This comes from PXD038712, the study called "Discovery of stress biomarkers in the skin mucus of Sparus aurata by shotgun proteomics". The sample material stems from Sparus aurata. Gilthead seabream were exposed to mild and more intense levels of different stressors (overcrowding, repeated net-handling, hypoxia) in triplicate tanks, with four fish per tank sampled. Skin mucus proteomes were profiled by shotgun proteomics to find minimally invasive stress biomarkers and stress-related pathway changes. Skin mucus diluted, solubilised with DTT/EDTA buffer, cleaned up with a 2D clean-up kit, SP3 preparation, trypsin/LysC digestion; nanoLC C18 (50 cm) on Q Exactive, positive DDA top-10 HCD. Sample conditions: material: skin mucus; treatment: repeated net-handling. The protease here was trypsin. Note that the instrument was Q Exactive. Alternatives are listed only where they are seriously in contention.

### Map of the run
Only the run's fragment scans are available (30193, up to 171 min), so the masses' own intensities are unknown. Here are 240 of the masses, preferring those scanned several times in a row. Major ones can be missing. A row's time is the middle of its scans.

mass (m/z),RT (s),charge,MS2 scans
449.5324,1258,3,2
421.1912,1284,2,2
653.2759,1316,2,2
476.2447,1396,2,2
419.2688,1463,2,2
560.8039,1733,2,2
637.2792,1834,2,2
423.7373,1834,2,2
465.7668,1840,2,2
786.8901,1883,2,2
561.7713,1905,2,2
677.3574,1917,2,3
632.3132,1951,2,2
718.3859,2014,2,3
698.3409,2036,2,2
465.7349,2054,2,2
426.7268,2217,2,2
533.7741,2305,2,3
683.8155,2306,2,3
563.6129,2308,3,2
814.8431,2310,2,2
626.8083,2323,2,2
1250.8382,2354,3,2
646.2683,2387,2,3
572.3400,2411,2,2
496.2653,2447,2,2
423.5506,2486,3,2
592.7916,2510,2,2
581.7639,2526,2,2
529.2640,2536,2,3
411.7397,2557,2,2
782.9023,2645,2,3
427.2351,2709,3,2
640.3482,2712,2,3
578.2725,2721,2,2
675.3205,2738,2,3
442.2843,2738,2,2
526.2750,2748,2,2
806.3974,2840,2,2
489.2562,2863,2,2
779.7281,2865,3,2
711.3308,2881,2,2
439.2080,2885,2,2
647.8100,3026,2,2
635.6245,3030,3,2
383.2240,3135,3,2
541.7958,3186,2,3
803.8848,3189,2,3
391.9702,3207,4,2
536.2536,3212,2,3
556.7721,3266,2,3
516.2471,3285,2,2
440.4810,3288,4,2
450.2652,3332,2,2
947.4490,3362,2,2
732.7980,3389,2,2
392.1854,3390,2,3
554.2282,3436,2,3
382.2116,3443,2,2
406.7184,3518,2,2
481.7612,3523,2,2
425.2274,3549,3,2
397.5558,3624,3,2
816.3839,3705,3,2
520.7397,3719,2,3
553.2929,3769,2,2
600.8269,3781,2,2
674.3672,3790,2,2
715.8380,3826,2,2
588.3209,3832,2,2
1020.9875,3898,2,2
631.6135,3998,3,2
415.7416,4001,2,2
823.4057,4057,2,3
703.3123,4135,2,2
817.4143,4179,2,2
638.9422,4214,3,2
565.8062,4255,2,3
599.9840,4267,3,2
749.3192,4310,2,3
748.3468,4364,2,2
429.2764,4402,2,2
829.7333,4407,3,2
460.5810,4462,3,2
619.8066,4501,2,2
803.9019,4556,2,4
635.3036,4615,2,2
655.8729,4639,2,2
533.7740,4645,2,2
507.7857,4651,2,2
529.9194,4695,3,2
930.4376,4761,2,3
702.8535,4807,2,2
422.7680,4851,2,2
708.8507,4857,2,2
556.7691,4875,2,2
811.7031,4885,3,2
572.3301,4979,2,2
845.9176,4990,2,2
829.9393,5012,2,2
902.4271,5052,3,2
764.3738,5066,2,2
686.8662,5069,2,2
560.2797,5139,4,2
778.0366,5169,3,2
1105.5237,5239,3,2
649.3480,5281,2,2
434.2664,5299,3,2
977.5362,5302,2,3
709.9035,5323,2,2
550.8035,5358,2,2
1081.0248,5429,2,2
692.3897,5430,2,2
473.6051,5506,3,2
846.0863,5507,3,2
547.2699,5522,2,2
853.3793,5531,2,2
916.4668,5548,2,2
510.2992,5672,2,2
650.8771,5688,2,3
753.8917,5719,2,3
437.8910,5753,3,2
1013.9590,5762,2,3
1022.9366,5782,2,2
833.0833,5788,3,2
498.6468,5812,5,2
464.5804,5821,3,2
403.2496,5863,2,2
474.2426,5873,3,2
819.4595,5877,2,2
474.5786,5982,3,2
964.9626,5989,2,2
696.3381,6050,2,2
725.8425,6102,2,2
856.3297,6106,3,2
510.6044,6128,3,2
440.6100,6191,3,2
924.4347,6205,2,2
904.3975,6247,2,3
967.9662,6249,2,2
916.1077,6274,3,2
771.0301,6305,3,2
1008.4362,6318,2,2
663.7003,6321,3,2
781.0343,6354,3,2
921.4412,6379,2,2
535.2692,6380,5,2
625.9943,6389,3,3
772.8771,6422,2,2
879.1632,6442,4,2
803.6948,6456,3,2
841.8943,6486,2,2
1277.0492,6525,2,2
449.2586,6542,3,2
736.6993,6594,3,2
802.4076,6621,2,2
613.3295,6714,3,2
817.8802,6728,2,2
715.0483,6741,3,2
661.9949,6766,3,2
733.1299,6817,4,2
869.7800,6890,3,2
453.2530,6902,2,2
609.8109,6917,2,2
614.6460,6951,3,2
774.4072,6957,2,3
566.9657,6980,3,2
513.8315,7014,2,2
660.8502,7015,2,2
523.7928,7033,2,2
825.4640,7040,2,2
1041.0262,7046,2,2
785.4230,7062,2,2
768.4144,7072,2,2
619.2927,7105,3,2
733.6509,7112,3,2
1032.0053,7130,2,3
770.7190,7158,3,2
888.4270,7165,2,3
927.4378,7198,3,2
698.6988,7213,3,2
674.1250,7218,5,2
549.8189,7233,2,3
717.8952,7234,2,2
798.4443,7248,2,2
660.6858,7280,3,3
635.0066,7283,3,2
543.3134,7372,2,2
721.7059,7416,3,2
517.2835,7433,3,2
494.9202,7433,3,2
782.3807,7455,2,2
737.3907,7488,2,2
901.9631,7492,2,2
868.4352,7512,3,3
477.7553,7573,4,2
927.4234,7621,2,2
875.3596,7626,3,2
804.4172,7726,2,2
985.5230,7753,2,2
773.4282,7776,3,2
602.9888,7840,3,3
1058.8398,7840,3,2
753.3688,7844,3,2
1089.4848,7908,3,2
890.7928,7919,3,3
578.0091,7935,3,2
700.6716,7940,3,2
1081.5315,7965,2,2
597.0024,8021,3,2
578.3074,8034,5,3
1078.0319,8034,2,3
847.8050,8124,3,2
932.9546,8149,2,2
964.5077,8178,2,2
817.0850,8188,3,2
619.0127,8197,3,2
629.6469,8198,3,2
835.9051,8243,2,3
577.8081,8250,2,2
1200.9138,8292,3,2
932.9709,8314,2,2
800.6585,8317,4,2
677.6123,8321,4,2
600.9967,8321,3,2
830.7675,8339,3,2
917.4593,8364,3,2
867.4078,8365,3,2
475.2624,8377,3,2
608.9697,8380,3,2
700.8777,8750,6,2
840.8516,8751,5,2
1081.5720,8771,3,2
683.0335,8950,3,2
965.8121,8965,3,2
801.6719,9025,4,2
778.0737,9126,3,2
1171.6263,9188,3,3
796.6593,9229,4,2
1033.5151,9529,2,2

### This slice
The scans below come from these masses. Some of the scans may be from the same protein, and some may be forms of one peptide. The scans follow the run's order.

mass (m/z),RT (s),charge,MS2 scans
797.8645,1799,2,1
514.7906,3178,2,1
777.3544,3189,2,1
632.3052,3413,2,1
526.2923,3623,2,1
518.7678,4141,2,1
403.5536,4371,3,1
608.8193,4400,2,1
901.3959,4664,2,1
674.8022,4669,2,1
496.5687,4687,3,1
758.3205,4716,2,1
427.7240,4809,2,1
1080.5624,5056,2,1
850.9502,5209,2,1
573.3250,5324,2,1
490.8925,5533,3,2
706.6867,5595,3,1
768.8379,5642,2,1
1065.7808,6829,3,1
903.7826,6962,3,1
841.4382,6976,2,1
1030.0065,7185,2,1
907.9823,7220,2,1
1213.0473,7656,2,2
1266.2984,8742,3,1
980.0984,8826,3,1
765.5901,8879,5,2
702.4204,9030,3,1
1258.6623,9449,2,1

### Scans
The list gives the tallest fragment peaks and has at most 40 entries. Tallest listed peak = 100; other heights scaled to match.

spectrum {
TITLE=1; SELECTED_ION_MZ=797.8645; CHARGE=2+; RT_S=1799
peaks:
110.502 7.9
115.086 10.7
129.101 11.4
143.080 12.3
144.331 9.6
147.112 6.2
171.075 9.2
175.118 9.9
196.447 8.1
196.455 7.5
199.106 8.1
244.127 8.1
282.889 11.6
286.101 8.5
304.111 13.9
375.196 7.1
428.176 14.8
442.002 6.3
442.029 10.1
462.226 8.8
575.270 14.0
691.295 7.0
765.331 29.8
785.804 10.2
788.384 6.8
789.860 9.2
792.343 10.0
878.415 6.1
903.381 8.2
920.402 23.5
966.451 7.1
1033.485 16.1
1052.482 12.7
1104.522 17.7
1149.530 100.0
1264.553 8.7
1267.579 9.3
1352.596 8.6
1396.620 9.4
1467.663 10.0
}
Leading candidate: AATSDPSSLSSEEASR
Posterior probability: 99%
Close rivals: none found
Protein: Castor zinc finger 1 (CASZ1, A0A671V1V6)
Interpreted peaks:
115.086  a2
143.080  b2
175.118  y1
244.127  b3
286.101  internal TSD-H2O
304.111  internal TSD
428.176  b5-H2O
462.226  y4
575.270  y11^2
765.331  y7
878.415  y8
1052.482  y10
1149.530  y11
1264.553  y12
Probably mixed in: KAEYALQTGSGDAER (2+), giving y3 375.196, y7 691.295, y8 792.343, y9 920.402, y10 1033.485, y11 1104.522, y12 1267.579, y13 1396.620, y14 1467.663

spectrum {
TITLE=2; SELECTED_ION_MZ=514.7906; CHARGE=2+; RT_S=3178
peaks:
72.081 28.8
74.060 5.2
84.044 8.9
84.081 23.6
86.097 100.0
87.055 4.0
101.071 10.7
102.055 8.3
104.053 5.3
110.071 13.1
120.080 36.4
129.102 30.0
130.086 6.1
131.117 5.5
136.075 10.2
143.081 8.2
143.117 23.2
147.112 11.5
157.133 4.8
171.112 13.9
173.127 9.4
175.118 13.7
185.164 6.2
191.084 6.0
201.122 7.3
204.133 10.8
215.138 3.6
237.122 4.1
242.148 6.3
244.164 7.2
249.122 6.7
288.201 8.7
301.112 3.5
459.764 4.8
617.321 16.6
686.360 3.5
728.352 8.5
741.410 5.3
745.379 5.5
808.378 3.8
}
Leading candidate: GLLQGENIGK
Posterior probability: 99%
Close rivals: none found
Protein: Prostaglandin reductase 1 (PTGR1, A0A671UGX6)
Interpreted peaks:
84.044  imm. E-H2O
84.081  imm. K-NH3
86.097  imm. L/I
87.055  imm. N
101.071  imm. Q
102.055  imm. E
129.102  y1-H2O
130.086  y1-NH3
143.117  a2
147.112  y1
171.112  b2
204.133  y2
301.112  internal GEN
617.321  y6
728.352  y7-NH3
745.379  y7

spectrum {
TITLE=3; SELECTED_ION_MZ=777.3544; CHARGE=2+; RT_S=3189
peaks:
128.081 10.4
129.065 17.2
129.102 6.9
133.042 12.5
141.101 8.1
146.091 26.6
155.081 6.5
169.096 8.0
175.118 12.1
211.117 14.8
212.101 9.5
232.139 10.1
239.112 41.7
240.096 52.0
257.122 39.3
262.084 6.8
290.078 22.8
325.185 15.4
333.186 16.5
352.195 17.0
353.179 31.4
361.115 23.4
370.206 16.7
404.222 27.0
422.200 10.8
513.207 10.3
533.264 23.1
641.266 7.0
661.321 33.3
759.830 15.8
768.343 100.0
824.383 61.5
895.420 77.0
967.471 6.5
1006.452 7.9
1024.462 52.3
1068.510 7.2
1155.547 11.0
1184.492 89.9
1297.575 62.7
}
Leading candidate: QQIC[Carbamidomethyl]EAYQEATGR
Posterior probability: 99%
Close rivals: none found
Protein: Annexin (ANXA3, A0A671XHX9)
Interpreted peaks:
133.042  imm. C(cam)
175.118  y1
232.139  y2
239.112  b2-H2O
240.096  b2-NH3
257.122  b2
262.084  internal C[Carbamidomethyl]E-CO
290.078  internal C[Carbamidomethyl]E
333.186  y3
352.195  b3-H2O
353.179  b3-NH3
361.115  internal C[Carbamidomethyl]EA
370.206  b3
404.222  y4
513.207  b4-NH3
533.264  y5
641.266  b5-H2O
661.321  y6
768.343  parent-H2O^2
824.383  y7
895.420  y8
1006.452  y9-H2O
1024.462  y9
1184.492  y10
1297.575  y11

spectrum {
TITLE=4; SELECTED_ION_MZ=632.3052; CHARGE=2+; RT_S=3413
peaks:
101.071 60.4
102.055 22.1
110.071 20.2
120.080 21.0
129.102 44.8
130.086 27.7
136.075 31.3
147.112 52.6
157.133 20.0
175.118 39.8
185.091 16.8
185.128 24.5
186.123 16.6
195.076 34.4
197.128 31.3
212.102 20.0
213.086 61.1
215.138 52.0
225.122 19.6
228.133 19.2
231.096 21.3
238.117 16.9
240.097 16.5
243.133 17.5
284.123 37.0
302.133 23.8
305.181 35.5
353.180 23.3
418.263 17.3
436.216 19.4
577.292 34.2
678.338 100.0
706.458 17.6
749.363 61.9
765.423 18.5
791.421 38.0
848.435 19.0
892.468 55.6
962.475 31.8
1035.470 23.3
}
Leading candidate: [Acetyl]-STANVSEDISAK
Posterior probability: 99%
Close rivals: none found
Protein: Ankyrin repeat domain 13A (ANKRD13A, A0A671XFU8)
Interpreted peaks:
102.055  a1
129.102  y1-H2O
130.086  y1-NH3
147.112  y1
213.086  b2-H2O
231.096  b2
284.123  b3-H2O
302.133  b3
305.181  y3
418.263  y4
749.363  y7
848.435  y8
962.475  y9

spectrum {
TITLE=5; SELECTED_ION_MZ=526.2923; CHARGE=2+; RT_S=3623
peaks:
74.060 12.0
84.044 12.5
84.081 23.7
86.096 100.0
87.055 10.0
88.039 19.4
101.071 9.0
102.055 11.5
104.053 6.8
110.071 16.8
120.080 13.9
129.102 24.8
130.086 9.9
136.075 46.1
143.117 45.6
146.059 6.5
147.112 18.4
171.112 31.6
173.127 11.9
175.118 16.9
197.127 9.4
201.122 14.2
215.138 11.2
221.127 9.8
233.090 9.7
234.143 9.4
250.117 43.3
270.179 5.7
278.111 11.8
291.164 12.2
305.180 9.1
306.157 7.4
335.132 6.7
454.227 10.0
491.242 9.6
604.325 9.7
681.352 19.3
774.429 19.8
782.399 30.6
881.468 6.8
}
Leading candidate: GLVTGGLYGSK
Posterior probability: 99%
Close rivals: none found
Protein: Cathepsin B (LOC115573946, A0A671TXD6)
Interpreted peaks:
74.060  imm. T
84.081  imm. K-NH3
86.096  imm. L/I
129.102  y1-H2O
130.086  y1-NH3
136.075  imm. Y
143.117  a2
147.112  y1
171.112  b2
173.127  internal VT-CO
201.122  internal VT
234.143  y2
270.179  b3
291.164  y3
454.227  y4
681.352  y7
782.399  y8
881.468  y9
Probably mixed in: NYGLLADASK (2+), giving b2 278.111, y3 305.180, b3 335.132, y5 491.242, y6 604.325, y8 774.429

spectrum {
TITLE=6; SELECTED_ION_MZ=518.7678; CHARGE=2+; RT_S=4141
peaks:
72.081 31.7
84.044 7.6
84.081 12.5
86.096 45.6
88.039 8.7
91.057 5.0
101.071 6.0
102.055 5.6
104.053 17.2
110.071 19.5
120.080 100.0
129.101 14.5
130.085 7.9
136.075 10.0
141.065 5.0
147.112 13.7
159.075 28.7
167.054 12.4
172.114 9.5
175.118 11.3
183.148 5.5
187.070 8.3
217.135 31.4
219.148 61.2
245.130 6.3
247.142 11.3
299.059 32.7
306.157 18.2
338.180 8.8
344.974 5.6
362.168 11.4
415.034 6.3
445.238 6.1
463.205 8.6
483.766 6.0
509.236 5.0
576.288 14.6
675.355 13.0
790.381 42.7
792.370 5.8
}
Leading candidate: FVDVLC[Carbamidomethyl]QR
Posterior probability: 99%
Close rivals: none found
Protein: Annexin (ANXA3, A0A671XHX9)
Interpreted peaks:
72.081  imm. V
84.044  imm. Q-NH3
86.096  imm. L/I
88.039  imm. D
101.071  imm. Q
120.080  imm. F
175.118  y1
219.148  a2
247.142  b2
338.180  y5^2
362.168  b3
463.205  y3
576.288  y4
675.355  y5
790.381  y6

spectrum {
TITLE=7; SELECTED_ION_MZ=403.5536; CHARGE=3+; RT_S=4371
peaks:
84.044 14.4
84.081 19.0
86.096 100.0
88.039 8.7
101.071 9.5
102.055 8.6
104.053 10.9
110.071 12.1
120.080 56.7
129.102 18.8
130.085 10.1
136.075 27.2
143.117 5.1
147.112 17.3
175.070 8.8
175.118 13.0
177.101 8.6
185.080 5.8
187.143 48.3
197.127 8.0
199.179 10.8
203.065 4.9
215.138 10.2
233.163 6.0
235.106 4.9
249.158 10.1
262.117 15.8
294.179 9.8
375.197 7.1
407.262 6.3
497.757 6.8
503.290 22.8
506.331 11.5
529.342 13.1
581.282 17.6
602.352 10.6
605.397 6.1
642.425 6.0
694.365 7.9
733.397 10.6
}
Leading candidate: TLFNMVAERK
Posterior probability: 99%
Close rivals: none found
Protein: 5'-nucleotidase, cytosolic IB b (LOC115574610, A0A671Y2P5)
Interpreted peaks:
84.044  imm. E-H2O
84.081  imm. K-NH3
86.096  imm. L/I
102.055  imm. E
104.053  imm. M
120.080  imm. F
129.102  y1-H2O
130.085  y1-NH3
147.112  y1
187.143  a2
197.127  b2-H2O
215.138  b2
262.117  internal FN
375.197  internal LFN
497.757  y8^2
503.290  y4
602.352  y5
733.397  y6

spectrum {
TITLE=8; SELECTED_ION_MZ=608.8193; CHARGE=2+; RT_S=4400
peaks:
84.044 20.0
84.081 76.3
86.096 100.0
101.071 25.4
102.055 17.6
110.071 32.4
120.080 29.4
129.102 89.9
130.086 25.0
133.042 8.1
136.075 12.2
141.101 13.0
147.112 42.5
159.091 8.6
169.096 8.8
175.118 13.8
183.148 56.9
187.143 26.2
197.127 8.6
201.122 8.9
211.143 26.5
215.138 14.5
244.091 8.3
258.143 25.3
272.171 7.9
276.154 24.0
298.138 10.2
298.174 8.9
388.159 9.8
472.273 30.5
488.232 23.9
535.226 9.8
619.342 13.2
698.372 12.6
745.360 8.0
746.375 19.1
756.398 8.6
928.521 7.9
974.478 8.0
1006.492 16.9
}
Leading candidate: PLSYHFPVEK
Posterior probability: 99%
Close rivals: none found
Protein: Mesencephalic astrocyte-derived neurotrophic factor (MANF, A0A671W811)
Interpreted peaks:
84.044  imm. E-H2O
84.081  imm. K-NH3
86.096  imm. L/I
102.055  imm. E
110.071  imm. H
120.080  imm. F
129.102  y1-H2O
130.086  y1-NH3
136.075  imm. Y
147.112  y1
183.148  a2
197.127  internal PV
201.122  internal LS
211.143  b2
258.143  y2-H2O
276.154  y2
298.174  b3
388.159  internal SYH
472.273  y4
535.226  internal SYHF
619.342  y5
745.360  b6
756.398  y6
1006.492  y8

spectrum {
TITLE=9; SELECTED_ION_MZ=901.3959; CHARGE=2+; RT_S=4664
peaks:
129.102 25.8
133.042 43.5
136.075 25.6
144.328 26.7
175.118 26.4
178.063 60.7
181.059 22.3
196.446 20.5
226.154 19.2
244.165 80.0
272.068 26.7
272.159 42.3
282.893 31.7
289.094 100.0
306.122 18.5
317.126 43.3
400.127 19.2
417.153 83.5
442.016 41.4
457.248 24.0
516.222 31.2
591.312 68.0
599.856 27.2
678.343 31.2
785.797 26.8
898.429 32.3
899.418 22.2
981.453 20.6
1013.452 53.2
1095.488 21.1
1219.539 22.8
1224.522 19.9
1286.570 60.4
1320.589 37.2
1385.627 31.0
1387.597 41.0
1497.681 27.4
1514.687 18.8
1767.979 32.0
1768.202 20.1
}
Leading candidate: C[Carbamidomethyl]QQVC[Carbamidomethyl]IDGYSPSYPK
Posterior probability: 99%
Close rivals: none found
Protein: Cathepsin B (LOC115573946, A0A671TXD6)
Interpreted peaks:
129.102  y1-H2O
133.042  a1
136.075  imm. Y
226.154  y2-H2O
244.165  y2
272.068  b2-NH3
289.094  b2
400.127  b3-NH3
417.153  b3
516.222  b4
591.312  y5
678.343  y6
898.429  y8
1013.452  y9
1286.570  y11
1385.627  y12

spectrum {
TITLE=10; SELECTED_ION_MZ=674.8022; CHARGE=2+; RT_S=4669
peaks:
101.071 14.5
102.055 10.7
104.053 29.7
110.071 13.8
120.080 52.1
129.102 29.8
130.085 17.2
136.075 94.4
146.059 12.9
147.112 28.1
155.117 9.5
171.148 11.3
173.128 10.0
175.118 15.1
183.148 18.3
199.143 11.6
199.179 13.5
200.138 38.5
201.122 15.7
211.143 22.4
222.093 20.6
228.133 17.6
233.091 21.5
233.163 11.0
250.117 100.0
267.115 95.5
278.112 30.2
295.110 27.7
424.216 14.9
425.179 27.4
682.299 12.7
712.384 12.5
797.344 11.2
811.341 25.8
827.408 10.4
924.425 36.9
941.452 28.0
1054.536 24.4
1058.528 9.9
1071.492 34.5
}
Leading candidate: NYFLEEENYK
Posterior probability: 90%
Close rivals: none found
Protein: Ubiquitin carboxyl-terminal hydrolase 39 (USP39, A0A671UVL9)
Interpreted peaks:
102.055  imm. E
120.080  imm. F
129.102  y1-H2O
130.085  y1-NH3
136.075  imm. Y
147.112  y1
250.117  a2
278.112  b2
424.216  y3
425.179  b3
682.299  y5
811.341  y6
924.425  y7
1071.492  y8
Probably mixed in: MYLNDTYSTLK (2+), giving b2 295.110, y6 712.384, y7 827.408, y8 941.452, y9 1054.536

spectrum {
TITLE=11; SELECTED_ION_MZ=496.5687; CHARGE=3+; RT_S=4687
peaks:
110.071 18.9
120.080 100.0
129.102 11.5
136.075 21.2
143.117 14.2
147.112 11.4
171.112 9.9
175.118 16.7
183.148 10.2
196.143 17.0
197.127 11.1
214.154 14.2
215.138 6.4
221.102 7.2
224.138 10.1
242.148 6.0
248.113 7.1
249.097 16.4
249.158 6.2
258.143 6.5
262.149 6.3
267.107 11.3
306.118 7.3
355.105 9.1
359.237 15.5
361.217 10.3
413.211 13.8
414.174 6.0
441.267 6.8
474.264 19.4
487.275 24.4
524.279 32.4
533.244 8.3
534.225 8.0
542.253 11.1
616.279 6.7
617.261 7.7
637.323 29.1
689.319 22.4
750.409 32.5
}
Leading candidate: QHGLDTFFEHEK
Posterior probability: 90%
Close rivals: none found
Protein: 5'-nucleotidase, cytosolic IB b (LOC115574610, A0A671Y2P5)
Interpreted peaks:
110.071  imm. H
120.080  imm. F
129.102  y1-H2O
147.112  y1
248.113  b2-H2O
249.097  b2-NH3
258.143  y2-H2O
306.118  b3-NH3
413.211  y3
414.174  internal FEH
533.244  b5-H2O
534.225  b5-NH3
542.253  y4
689.319  y5

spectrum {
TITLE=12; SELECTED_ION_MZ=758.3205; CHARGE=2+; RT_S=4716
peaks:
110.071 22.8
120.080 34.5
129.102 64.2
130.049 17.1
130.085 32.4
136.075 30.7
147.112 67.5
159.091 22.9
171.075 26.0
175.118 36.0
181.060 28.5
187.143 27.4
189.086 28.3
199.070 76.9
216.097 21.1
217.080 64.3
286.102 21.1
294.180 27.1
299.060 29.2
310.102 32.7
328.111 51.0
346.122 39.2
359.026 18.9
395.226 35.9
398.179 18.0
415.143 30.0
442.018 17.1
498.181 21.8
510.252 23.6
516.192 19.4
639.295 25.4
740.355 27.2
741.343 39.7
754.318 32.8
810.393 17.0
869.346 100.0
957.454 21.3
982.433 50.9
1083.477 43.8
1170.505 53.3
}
Leading candidate: [Acetyl]-SSESTLDDEDTFK
Posterior probability: 99%
Close rivals: none found
Protein: Double-strand break repair protein (MRE11, A0A671WA93)
Interpreted peaks:
120.080  imm. F
129.102  y1-H2O
130.049  b1
130.085  y1-NH3
147.112  y1
189.086  a2
199.070  b2-H2O
217.080  b2
294.180  y2
328.111  b3-H2O
346.122  b3
395.226  y3
415.143  b4-H2O
510.252  y4
516.192  b5-H2O
639.295  y5
754.318  y6
869.346  y7
982.433  y8
1083.477  y9
1170.505  y10

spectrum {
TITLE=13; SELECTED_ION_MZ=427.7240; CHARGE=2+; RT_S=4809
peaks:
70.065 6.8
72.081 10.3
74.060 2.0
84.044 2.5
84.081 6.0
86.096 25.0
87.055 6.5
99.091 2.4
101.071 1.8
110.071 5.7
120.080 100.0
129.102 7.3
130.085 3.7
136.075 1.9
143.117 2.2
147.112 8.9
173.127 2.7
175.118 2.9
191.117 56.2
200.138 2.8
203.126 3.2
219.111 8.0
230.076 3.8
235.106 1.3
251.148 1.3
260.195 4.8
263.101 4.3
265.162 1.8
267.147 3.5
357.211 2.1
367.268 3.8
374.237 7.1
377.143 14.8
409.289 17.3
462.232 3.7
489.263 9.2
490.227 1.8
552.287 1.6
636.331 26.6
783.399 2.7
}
Leading candidate: AFFDNLK
Posterior probability: 99%
Close rivals: none found
Protein: 5'-nucleotidase, cytosolic IB b (LOC115574610, A0A671Y2P5)
Interpreted peaks:
84.081  imm. K-NH3
86.096  imm. L/I
87.055  imm. N
120.080  imm. F
129.102  y1-H2O
130.085  y1-NH3
147.112  y1
191.117  a2
219.111  b2
230.076  internal DN
235.106  internal FD-CO
260.195  y2
263.101  internal FD
357.211  y3-NH3
374.237  y3
377.143  internal FDN
489.263  y4
490.227  internal FDNL
636.331  y5
783.399  y6

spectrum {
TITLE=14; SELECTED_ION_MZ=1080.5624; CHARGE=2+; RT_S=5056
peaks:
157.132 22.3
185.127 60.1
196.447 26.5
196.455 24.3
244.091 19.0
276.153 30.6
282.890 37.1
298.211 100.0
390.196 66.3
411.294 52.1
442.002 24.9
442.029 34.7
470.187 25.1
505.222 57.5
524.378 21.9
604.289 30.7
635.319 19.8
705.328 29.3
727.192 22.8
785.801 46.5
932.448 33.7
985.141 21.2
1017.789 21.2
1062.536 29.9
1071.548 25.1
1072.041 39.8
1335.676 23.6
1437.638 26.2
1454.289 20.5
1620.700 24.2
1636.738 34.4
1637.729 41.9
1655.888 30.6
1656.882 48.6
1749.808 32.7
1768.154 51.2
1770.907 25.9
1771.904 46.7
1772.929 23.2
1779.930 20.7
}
Leading candidate: ALLLLAQGSRDESTTVDNEK
Posterior probability: 99%
Close rivals: none found
Protein: Annexin (ANXA3, A0A671XHX9)
Interpreted peaks:
157.132  a2
185.127  b2
244.091  internal NE
276.153  y2
298.211  b3
390.196  y3
411.294  b4
505.222  y4
524.378  b5
604.289  y5
1071.548  parent-H2O^2
1072.041  parent-NH3^2
1437.638  y13
1636.738  y15
1637.729  y15 13C
1655.888  b16
1656.882  b16 13C
1749.808  y16
1770.907  b17
1771.904  b17 13C

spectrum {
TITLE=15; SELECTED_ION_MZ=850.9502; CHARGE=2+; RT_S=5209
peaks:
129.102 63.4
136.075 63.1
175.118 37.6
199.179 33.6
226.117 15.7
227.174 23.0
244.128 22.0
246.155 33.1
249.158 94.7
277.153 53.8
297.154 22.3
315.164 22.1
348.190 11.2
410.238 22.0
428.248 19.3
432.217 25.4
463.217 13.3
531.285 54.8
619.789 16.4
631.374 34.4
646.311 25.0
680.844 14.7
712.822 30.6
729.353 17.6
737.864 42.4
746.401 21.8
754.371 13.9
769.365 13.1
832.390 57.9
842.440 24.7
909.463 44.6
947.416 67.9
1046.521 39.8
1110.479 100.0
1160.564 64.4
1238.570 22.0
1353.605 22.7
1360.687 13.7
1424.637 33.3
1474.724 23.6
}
Leading candidate: LINSINHYDLTIER
Posterior probability: 99%
Close rivals: none found
Protein: 5'-nucleotidase, cytosolic IB b (LOC115574610, A0A671Y2P5)
Interpreted peaks:
136.075  imm. Y
175.118  y1
199.179  a2
227.174  b2
297.154  internal INS-H2O
315.164  internal INS
410.238  b4-H2O
428.248  b4
631.374  y5
680.844  y11^2
729.353  y12-NH3^2
737.864  y12^2
746.401  y6
842.440  parent-NH3^2
909.463  y7
1046.521  y8
1160.564  y9
1360.687  y11
1474.724  y12
Probably mixed in: YLADKYDWDVGEAR (2+), giving y2 246.155, b2 277.153, b3 348.190, y4 432.217, b4 463.217, y5 531.285, y6 646.311, b6 754.371, y7 832.390, y8 947.416, y9 1110.479, y10 1238.570, y11 1353.605, y12 1424.637

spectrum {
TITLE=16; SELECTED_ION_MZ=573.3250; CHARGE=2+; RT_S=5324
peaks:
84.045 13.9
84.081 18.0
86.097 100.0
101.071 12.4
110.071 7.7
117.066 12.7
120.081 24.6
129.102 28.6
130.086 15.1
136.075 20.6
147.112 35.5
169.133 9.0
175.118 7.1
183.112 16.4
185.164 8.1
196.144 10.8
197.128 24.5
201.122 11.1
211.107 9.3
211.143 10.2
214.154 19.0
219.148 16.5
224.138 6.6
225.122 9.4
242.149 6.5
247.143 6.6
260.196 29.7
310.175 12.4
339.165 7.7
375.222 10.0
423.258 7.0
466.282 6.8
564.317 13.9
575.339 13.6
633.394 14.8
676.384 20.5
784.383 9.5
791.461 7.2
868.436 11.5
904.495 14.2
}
Leading candidate: QLDLTTVDLK
Posterior probability: 99%
Close rivals: none found
Protein: Mesencephalic astrocyte-derived neurotrophic factor (MANF, A0A671W811)
Interpreted peaks:
84.045  imm. Q-NH3
84.081  imm. K-NH3
86.097  imm. L/I
101.071  a1
129.102  y1-H2O
130.086  y1-NH3
147.112  y1
183.112  internal TV-H2O
201.122  internal TV
214.154  a2
224.138  b2-H2O
225.122  b2-NH3
242.149  b2
260.196  y2
339.165  b3-H2O
375.222  y3
564.317  parent-H2O^2
575.339  y5
676.384  y6
868.436  b8-H2O
904.495  y8

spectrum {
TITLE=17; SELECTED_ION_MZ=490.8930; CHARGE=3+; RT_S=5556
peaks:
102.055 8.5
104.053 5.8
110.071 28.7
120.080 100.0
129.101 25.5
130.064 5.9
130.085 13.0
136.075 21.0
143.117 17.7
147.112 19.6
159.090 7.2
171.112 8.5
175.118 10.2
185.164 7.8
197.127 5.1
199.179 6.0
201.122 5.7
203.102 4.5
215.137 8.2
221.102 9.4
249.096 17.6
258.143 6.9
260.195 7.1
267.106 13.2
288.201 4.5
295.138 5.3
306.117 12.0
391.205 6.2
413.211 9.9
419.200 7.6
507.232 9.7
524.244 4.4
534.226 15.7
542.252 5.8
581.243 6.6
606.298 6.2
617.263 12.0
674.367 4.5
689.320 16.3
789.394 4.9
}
Against scan 11, the neutral mass is about 17.03 Da lighter. Recurring here: that scan's y1, y3, y4 and y5.
Leading candidate: [Gln->pyro-Glu]-QHGLDTFFEHEK
Posterior probability: 99%
Close rivals: none found
Protein: 5'-nucleotidase, cytosolic IB b (LOC115574610, A0A671Y2P5)
Interpreted peaks:
102.055  imm. E
110.071  imm. H
120.080  imm. F
129.101  y1-H2O
130.085  y1-NH3
143.117  internal GL-CO
147.112  y1
171.112  internal GL
221.102  a2
249.096  b2
258.143  y2-H2O
267.106  internal EH
306.117  b3
391.205  a4
413.211  y3
419.200  b4
524.244  y4-H2O
534.226  b5
542.252  y4
617.263  b6-H2O
689.320  y5

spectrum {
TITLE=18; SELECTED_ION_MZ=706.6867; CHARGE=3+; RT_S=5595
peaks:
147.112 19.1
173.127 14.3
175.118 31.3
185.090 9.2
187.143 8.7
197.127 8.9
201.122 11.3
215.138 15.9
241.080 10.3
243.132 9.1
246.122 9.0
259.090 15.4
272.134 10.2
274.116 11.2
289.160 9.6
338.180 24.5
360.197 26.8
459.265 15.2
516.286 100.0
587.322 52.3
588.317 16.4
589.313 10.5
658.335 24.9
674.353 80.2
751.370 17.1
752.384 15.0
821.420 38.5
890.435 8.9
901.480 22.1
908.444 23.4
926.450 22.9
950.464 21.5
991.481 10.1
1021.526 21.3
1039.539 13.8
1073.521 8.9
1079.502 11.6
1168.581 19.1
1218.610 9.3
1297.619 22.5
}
Leading candidate: LTGIHETSSIEEFSAGVANR
Posterior probability: 99%
Close rivals: none found
Protein: Glutamine synthetase (LOC115592361, A0A671YVC0)
Interpreted peaks:
173.127  internal SI-CO
175.118  y1
187.143  a2
197.127  b2-H2O
201.122  internal SI
215.138  b2
241.080  internal EE-H2O
243.132  internal IE
259.090  internal EE
272.134  y2-NH3
289.160  y2
360.197  y3
459.265  y4
516.286  y5
587.322  y6
674.353  y7
752.384  b7
821.420  y8
908.444  b9-H2O
926.450  b9
950.464  y9
1021.526  b10-H2O
1039.539  b10
1079.502  y10
1168.581  b11
1297.619  b12

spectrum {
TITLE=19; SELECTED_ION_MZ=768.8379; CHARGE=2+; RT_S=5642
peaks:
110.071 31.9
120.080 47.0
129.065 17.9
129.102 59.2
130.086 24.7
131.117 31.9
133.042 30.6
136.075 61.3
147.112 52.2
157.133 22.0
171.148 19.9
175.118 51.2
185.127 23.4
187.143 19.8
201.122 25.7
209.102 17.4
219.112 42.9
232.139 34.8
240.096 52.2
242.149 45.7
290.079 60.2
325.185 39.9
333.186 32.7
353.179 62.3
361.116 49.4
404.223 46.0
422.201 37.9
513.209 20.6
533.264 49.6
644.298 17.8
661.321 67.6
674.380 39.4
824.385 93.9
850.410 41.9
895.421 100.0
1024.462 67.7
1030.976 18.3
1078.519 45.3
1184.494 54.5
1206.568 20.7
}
Against scan 3, the neutral mass is about 17.03 Da lighter. Recurring here: scan 3's y3, y4, y5, y6, y7, y8, y9 and y10. Moved by the same mass: that scan's b2 to 240.096, b3 to 353.179.
Leading candidate: [Gln->pyro-Glu]-QQIC[Carbamidomethyl]EAYQEATGR
Posterior probability: 99%
Close rivals: none found
Protein: Annexin (ANXA3, A0A671XHX9)
Interpreted peaks:
133.042  imm. C(cam)
136.075  imm. Y
175.118  y1
232.139  y2
240.096  b2
242.149  internal QI
290.079  internal C[Carbamidomethyl]E
325.185  a3
333.186  y3
353.179  b3
361.116  internal C[Carbamidomethyl]EA
404.223  y4
513.209  b4
533.264  y5
644.298  y6-NH3
661.321  y6
824.385  y7
895.421  y8
1024.462  y9
1184.494  y10

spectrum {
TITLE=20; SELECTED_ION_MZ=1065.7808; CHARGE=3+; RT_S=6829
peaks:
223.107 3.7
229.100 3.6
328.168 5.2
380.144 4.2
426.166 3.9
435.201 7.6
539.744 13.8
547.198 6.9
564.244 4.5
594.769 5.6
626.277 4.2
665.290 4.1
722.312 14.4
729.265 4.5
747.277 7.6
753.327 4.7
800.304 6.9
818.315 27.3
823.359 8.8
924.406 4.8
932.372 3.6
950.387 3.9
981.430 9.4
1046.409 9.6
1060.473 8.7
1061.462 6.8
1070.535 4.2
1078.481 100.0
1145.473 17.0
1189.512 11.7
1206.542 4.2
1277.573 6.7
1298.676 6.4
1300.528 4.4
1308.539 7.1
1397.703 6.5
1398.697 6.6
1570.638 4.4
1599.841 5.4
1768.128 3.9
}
Leading candidate: no peptide assigned

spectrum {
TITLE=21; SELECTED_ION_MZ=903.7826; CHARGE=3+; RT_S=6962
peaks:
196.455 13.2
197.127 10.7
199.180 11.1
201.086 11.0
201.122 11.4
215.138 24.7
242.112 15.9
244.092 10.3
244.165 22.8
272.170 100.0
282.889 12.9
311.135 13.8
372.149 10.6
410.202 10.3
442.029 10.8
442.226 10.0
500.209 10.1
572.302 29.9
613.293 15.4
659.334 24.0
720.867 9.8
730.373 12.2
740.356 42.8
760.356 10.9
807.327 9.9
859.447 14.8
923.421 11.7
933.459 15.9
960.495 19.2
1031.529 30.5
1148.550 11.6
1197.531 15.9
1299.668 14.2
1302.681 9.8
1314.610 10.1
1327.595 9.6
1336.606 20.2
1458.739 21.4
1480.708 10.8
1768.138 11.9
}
Leading candidate: NEQQLFYVTQPGSSVATSLSPGEAAK
Posterior probability: 90%
Close rivals: none found
Protein: Double-strand break repair protein (MRE11, A0A671WA93)
Interpreted peaks:
201.122  y2-NH3
242.112  internal PGS
244.092  b2
372.149  b3
500.209  b4
572.302  y6
613.293  b5
659.334  y7
720.867  y16-H2O^2
760.356  b6
859.447  y9
923.421  b7
960.495  y10
1031.529  y11
1458.739  y16

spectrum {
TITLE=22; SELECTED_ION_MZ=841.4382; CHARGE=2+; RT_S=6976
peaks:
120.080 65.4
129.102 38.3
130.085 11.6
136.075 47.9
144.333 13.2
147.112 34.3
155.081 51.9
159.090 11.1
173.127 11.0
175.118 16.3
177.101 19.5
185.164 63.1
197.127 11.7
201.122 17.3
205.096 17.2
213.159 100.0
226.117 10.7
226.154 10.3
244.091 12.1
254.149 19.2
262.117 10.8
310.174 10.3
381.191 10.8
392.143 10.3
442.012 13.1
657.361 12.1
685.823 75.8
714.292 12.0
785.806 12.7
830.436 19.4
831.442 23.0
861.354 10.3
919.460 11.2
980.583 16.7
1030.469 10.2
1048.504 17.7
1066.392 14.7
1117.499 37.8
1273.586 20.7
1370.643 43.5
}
Leading candidate: VLVPGVSEEDFVTYK
Posterior probability: 99%
Close rivals: none found
Protein: Gasdermin-E-like (LOC115578322, A0A671XZ61)
Interpreted peaks:
120.080  imm. F
129.102  y1-H2O
130.085  y1-NH3
136.075  imm. Y
147.112  y1
155.081  internal PG
173.127  internal VT-CO
185.164  a2
197.127  internal VP
201.122  internal VT
213.159  b2
254.149  internal VPG
310.174  y2
392.143  internal EDF
657.361  y5
685.823  y12^2
1030.469  y8
1117.499  y9
1273.586  y11
1370.643  y12

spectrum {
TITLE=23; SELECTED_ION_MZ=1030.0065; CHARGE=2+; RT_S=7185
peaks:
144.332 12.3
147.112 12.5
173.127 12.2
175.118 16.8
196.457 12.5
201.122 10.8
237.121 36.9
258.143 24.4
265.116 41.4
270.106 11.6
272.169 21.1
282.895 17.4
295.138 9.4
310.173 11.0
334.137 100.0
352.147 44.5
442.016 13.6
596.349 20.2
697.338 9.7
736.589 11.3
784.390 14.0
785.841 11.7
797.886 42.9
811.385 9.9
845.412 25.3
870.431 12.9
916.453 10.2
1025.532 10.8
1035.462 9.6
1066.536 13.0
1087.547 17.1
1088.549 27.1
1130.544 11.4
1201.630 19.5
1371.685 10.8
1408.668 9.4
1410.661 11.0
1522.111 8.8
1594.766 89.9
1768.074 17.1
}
Leading candidate: TYSIPSQQEQIMTELYK
Posterior probability: 90%
Close rivals: none found
Protein: Cathepsin B (LOC115573946, A0A671TXD6)
Interpreted peaks:
147.112  y1
173.127  internal SI-CO
201.122  internal SI
237.121  a2
265.116  b2
310.173  y2
334.137  b3-H2O
352.147  b3
697.338  y11-NH3^2
784.390  y6
797.886  y13^2
1025.532  y8
1594.766  y13

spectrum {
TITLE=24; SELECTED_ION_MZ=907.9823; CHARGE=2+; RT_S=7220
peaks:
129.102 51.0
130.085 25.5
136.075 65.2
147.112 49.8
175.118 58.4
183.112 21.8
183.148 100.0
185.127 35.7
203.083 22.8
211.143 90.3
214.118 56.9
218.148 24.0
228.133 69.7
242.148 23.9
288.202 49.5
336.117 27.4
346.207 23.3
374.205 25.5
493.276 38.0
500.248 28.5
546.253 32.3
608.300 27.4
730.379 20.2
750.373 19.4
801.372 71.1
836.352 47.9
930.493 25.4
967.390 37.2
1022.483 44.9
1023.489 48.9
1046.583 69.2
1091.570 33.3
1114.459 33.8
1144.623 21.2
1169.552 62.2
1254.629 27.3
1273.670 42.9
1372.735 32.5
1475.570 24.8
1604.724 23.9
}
Leading candidate: VNINAEQPGLVFGELSK
Posterior probability: 60%
Close rivals: none found
Protein: HMG box domain containing 4a (HMGXB4, A0A671YMB7), if the peptide is right
Interpreted peaks:
129.102  y1-H2O
130.085  y1-NH3
147.112  y1
214.118  b2
1046.583  y10

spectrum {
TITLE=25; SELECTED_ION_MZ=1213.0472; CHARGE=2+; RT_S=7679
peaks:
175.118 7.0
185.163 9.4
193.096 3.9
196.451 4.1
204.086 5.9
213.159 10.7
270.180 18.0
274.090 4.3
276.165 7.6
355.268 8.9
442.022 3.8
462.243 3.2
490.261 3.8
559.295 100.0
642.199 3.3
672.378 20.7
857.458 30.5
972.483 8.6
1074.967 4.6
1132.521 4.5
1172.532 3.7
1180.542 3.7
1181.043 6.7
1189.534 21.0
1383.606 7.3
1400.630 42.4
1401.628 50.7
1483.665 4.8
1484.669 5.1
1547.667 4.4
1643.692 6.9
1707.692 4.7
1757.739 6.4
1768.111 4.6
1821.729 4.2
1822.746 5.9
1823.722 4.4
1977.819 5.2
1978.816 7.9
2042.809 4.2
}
Leading candidate: not identified

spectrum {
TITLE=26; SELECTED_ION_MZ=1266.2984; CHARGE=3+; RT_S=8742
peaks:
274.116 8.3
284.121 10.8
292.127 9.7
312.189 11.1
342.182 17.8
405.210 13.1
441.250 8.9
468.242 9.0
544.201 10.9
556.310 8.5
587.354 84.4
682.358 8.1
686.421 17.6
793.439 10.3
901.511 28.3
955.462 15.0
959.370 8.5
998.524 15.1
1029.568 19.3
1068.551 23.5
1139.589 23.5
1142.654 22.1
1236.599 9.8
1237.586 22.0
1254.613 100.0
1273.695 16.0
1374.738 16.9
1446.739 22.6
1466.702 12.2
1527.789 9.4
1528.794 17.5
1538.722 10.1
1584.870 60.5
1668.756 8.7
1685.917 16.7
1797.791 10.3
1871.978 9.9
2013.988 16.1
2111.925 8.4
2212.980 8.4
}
Leading candidate: QTRPAQSWLADPDAMEQGETPLTMLQSQVPMIVK
Posterior probability: 99%
Close rivals: none found
Protein: Cullin-associated and neddylation-dissociated 1 (CAND1, A0A671W972)
Interpreted peaks:
274.116  internal SW
284.121  internal ADP
312.189  internal TPL
342.182  internal PMI
441.250  internal VPMI
544.201  internal PDAME
556.310  internal PLTML
587.354  y5
682.358  b6
686.421  y6
901.511  y8
955.462  b8
1029.568  y9
1068.551  b9
1139.589  b10
1142.654  y10
1236.599  b11-H2O
1237.586  b11-NH3
1254.613  b11
1273.695  y11
1374.738  y12
1466.702  b13
1584.870  y14
1668.756  b15
1685.917  y15
1871.978  y17
2111.925  b19
2212.980  b20

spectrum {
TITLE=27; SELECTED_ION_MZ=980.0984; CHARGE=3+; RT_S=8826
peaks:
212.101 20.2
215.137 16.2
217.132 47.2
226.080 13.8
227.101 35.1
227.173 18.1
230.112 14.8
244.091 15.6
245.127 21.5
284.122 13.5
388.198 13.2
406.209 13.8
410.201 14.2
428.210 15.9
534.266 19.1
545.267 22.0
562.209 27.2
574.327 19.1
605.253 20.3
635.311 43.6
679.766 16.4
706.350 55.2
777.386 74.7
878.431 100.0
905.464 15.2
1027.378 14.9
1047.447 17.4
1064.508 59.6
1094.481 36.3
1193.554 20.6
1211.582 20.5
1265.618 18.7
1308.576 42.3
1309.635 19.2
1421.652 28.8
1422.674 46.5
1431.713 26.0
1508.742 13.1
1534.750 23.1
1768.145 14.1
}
Leading candidate: ASPEGYDC[Carbamidomethyl]FFENVGGPFWTAATQQMK
Posterior probability: 90%
Close rivals: none found
Protein: Prostaglandin reductase 1 (PTGR1, A0A671UGX6)
Interpreted peaks:
212.101  internal GGP
217.132  internal PF-CO
226.080  internal EN-H2O
227.101  internal PE
230.112  internal TQ
244.091  internal EN
245.127  internal PF
284.122  internal PEG
388.198  y3-H2O
406.209  y3
534.266  y4
562.209  internal PEGYD
605.253  b6
635.311  y5
706.350  y6
777.386  y7
878.431  y8
1027.378  b9
1064.508  y9
1211.582  y10
1422.674  y13

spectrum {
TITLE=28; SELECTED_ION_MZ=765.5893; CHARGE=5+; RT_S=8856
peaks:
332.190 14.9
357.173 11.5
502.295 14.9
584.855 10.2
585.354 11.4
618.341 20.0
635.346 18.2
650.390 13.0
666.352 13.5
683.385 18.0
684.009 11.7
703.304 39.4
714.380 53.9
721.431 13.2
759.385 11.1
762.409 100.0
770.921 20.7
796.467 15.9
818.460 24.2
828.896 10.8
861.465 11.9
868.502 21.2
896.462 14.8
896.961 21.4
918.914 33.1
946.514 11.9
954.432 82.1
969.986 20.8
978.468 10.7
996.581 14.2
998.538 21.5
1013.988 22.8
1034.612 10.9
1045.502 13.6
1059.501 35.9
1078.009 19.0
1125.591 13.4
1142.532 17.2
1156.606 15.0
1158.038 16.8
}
Leading candidate: IKPHIFFDDQMFHIEGAQELGTISAHVPYGIGQK
Posterior probability: 90%
Close rivals: none found
Protein: 5'-nucleotidase, cytosolic IB b (LOC115574610, A0A671Y2P5)
Interpreted peaks:
332.190  y3
502.295  y5
635.346  y12^2
714.380  y14^2
762.409  y7
770.921  y15^2
828.896  b13^2
978.468  b16^2
998.538  b8
1013.988  b17^2
1078.009  b18^2
1142.532  b19^2
1156.606  y11

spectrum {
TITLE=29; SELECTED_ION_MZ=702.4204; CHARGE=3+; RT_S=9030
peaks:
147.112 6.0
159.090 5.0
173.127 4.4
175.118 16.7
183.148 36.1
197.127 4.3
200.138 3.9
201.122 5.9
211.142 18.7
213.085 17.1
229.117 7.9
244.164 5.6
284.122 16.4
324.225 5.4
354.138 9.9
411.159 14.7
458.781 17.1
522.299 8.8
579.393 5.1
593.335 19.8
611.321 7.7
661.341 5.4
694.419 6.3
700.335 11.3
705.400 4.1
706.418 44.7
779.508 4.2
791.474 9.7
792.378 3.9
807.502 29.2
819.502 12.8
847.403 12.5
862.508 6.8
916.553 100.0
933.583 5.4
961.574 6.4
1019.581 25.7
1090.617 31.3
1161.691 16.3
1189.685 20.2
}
Leading candidate: IDLRPVLPDAVPILASFLR
Posterior probability: 99%
Close rivals: none found
Protein: Cullin-associated and neddylation-dissociated 1 (CAND1, A0A671W972)
Interpreted peaks:
175.118  y1
183.148  internal LP-CO
197.127  internal PV
201.122  a2
211.142  internal LP
213.085  internal PD
229.117  b2
284.122  internal PDA
324.225  internal PIL
458.781  y8^2
522.299  y4
593.335  y5
694.419  b6
706.418  y6
779.508  a7
807.502  b7
819.502  y7
916.553  y8
1019.581  b9
1090.617  b10
1161.691  a11
1189.685  b11

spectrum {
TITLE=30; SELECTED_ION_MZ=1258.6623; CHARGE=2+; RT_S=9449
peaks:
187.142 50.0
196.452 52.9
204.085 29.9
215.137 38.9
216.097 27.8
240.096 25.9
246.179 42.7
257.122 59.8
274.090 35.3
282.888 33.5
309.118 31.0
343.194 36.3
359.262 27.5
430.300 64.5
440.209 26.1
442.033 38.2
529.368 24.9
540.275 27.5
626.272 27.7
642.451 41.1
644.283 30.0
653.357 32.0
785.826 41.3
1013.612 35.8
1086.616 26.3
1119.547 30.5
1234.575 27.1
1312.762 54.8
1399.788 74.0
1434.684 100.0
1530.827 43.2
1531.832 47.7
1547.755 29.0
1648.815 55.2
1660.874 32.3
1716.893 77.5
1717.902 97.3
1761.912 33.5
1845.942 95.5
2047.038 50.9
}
Leading candidate: TLQQSIEGEMSGELEELLVAIVK
Posterior probability: 99%
Close rivals: none found
Protein: Annexin (ANXA3, A0A671XHX9)
Interpreted peaks:
187.142  a2
215.137  b2
216.097  internal QS
246.179  y2
257.122  internal QQ
343.194  b3
359.262  y3
430.300  y4
529.368  y5
540.275  b5-H2O
642.451  y6
653.357  b6-H2O
1013.612  y9
1312.762  y12
1399.788  y13
1530.827  y14
1531.832  y14 13C
1716.893  y16
1717.902  y16 13C
1845.942  y17
Probably mixed in: DELGASAILTISLDNSMGGVATQVR (2+), giving b7 644.283, y11 1119.547, y12 1234.575, y14 1434.684, y16 1648.815, y17 1761.912

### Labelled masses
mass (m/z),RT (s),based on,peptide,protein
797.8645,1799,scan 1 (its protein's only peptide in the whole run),AATSDPSSLSSEEASR,CASZ1 (rests on one peptide)
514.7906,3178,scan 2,GLLQGENIGK,PTGR1
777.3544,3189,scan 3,QQIC[Carbamidomethyl]EAYQEATGR,ANXA3
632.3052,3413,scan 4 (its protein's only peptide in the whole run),[Acetyl]-STANVSEDISAK,ANKRD13A (rests on one peptide)
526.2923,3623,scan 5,GLVTGGLYGSK,Cathepsin B (A0A671TXD6)
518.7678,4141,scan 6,FVDVLC[Carbamidomethyl]QR,ANXA3
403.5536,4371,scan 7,TLFNMVAERK,"5'-nucleotidase, cytosolic IB b (A0A671Y2P5)"
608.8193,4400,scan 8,PLSYHFPVEK,MANF
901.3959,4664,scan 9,C[Carbamidomethyl]QQVC[Carbamidomethyl]IDGYSPSYPK,Cathepsin B (A0A671TXD6)
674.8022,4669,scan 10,NYFLEEENYK,USP39
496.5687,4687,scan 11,QHGLDTFFEHEK,"5'-nucleotidase, cytosolic IB b (A0A671Y2P5)"
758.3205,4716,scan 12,[Acetyl]-SSESTLDDEDTFK,MRE11
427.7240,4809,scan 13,AFFDNLK,"5'-nucleotidase, cytosolic IB b (A0A671Y2P5)"
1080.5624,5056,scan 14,ALLLLAQGSRDESTTVDNEK,ANXA3
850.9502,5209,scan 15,LINSINHYDLTIER,"5'-nucleotidase, cytosolic IB b (A0A671Y2P5)"
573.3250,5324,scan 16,QLDLTTVDLK,MANF
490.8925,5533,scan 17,[Gln->pyro-Glu]-QHGLDTFFEHEK,"5'-nucleotidase, cytosolic IB b (A0A671Y2P5)"
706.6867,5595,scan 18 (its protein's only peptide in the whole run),LTGIHETSSIEEFSAGVANR,Glutamine synthetase (A0A671YVC0) (rests on one peptide)
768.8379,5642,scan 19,[Gln->pyro-Glu]-QQIC[Carbamidomethyl]EAYQEATGR,ANXA3
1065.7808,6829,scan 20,unassigned,-
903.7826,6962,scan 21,NEQQLFYVTQPGSSVATSLSPGEAAK,MRE11
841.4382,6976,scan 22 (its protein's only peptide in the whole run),VLVPGVSEEDFVTYK,Gasdermin-E-like (A0A671XZ61) (rests on one peptide)
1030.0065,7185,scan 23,TYSIPSQQEQIMTELYK,Cathepsin B (A0A671TXD6)
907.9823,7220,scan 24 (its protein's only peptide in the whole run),VNINAEQPGLVFGELSK (uncertain),"HMGXB4, if the peptide is right (rests on one peptide)"
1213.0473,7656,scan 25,unassigned,-
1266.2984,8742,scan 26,QTRPAQSWLADPDAMEQGETPLTMLQSQVPMIVK,CAND1
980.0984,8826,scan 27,ASPEGYDC[Carbamidomethyl]FFENVGGPFWTAATQQMK,PTGR1
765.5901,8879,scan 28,IKPHIFFDDQMFHIEGAQELGTISAHVPYGIGQK,"5'-nucleotidase, cytosolic IB b (A0A671Y2P5)"
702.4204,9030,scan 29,IDLRPVLPDAVPILASFLR,CAND1
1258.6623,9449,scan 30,TLQQSIEGEMSGELEELLVAIVK,ANXA3

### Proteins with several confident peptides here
- Scans 2 and 27: 2 peptides of Prostaglandin reductase 1 (PTGR1, A0A671UGX6). These scans cover residues 222-247 and 330-339 of its 344 residues.
- Scans 3, 6, 14, 19 and 30: 4 peptides of Annexin (ANXA3, A0A671XHX9). These scans cover residues 83-95, 184-203, 226-233 and 252-274 of its 352 residues.
- Scans 5, 9 and 23: 3 peptides of Cathepsin B (LOC115573946, A0A671TXD6). These scans cover residues 164-174, 205-219 and 227-243 of its 330 residues.
- Scans 7, 11, 13, 15, 17 and 28: 5 peptides of 5'-nucleotidase, cytosolic IB b (LOC115574610, A0A671Y2P5). These scans cover residues 25-31, 89-98, 166-179, 256-267 and 350-383 of its 397 residues.
- Scans 8 and 16: 2 peptides of Mesencephalic astrocyte-derived neurotrophic factor (MANF, A0A671W811). These scans cover residues 93-102 and 122-131 of its 180 residues.
- Scans 12 and 21: 2 peptides of Double-strand break repair protein (MRE11, A0A671WA93). These scans cover residues 2-14 and 256-281 of its 693 residues.
- Scans 26 and 29: 2 peptides of Cullin-associated and neddylation-dissociated 1 (CAND1, A0A671W972). These scans cover residues 416-449 and 658-676 of its 1246 residues.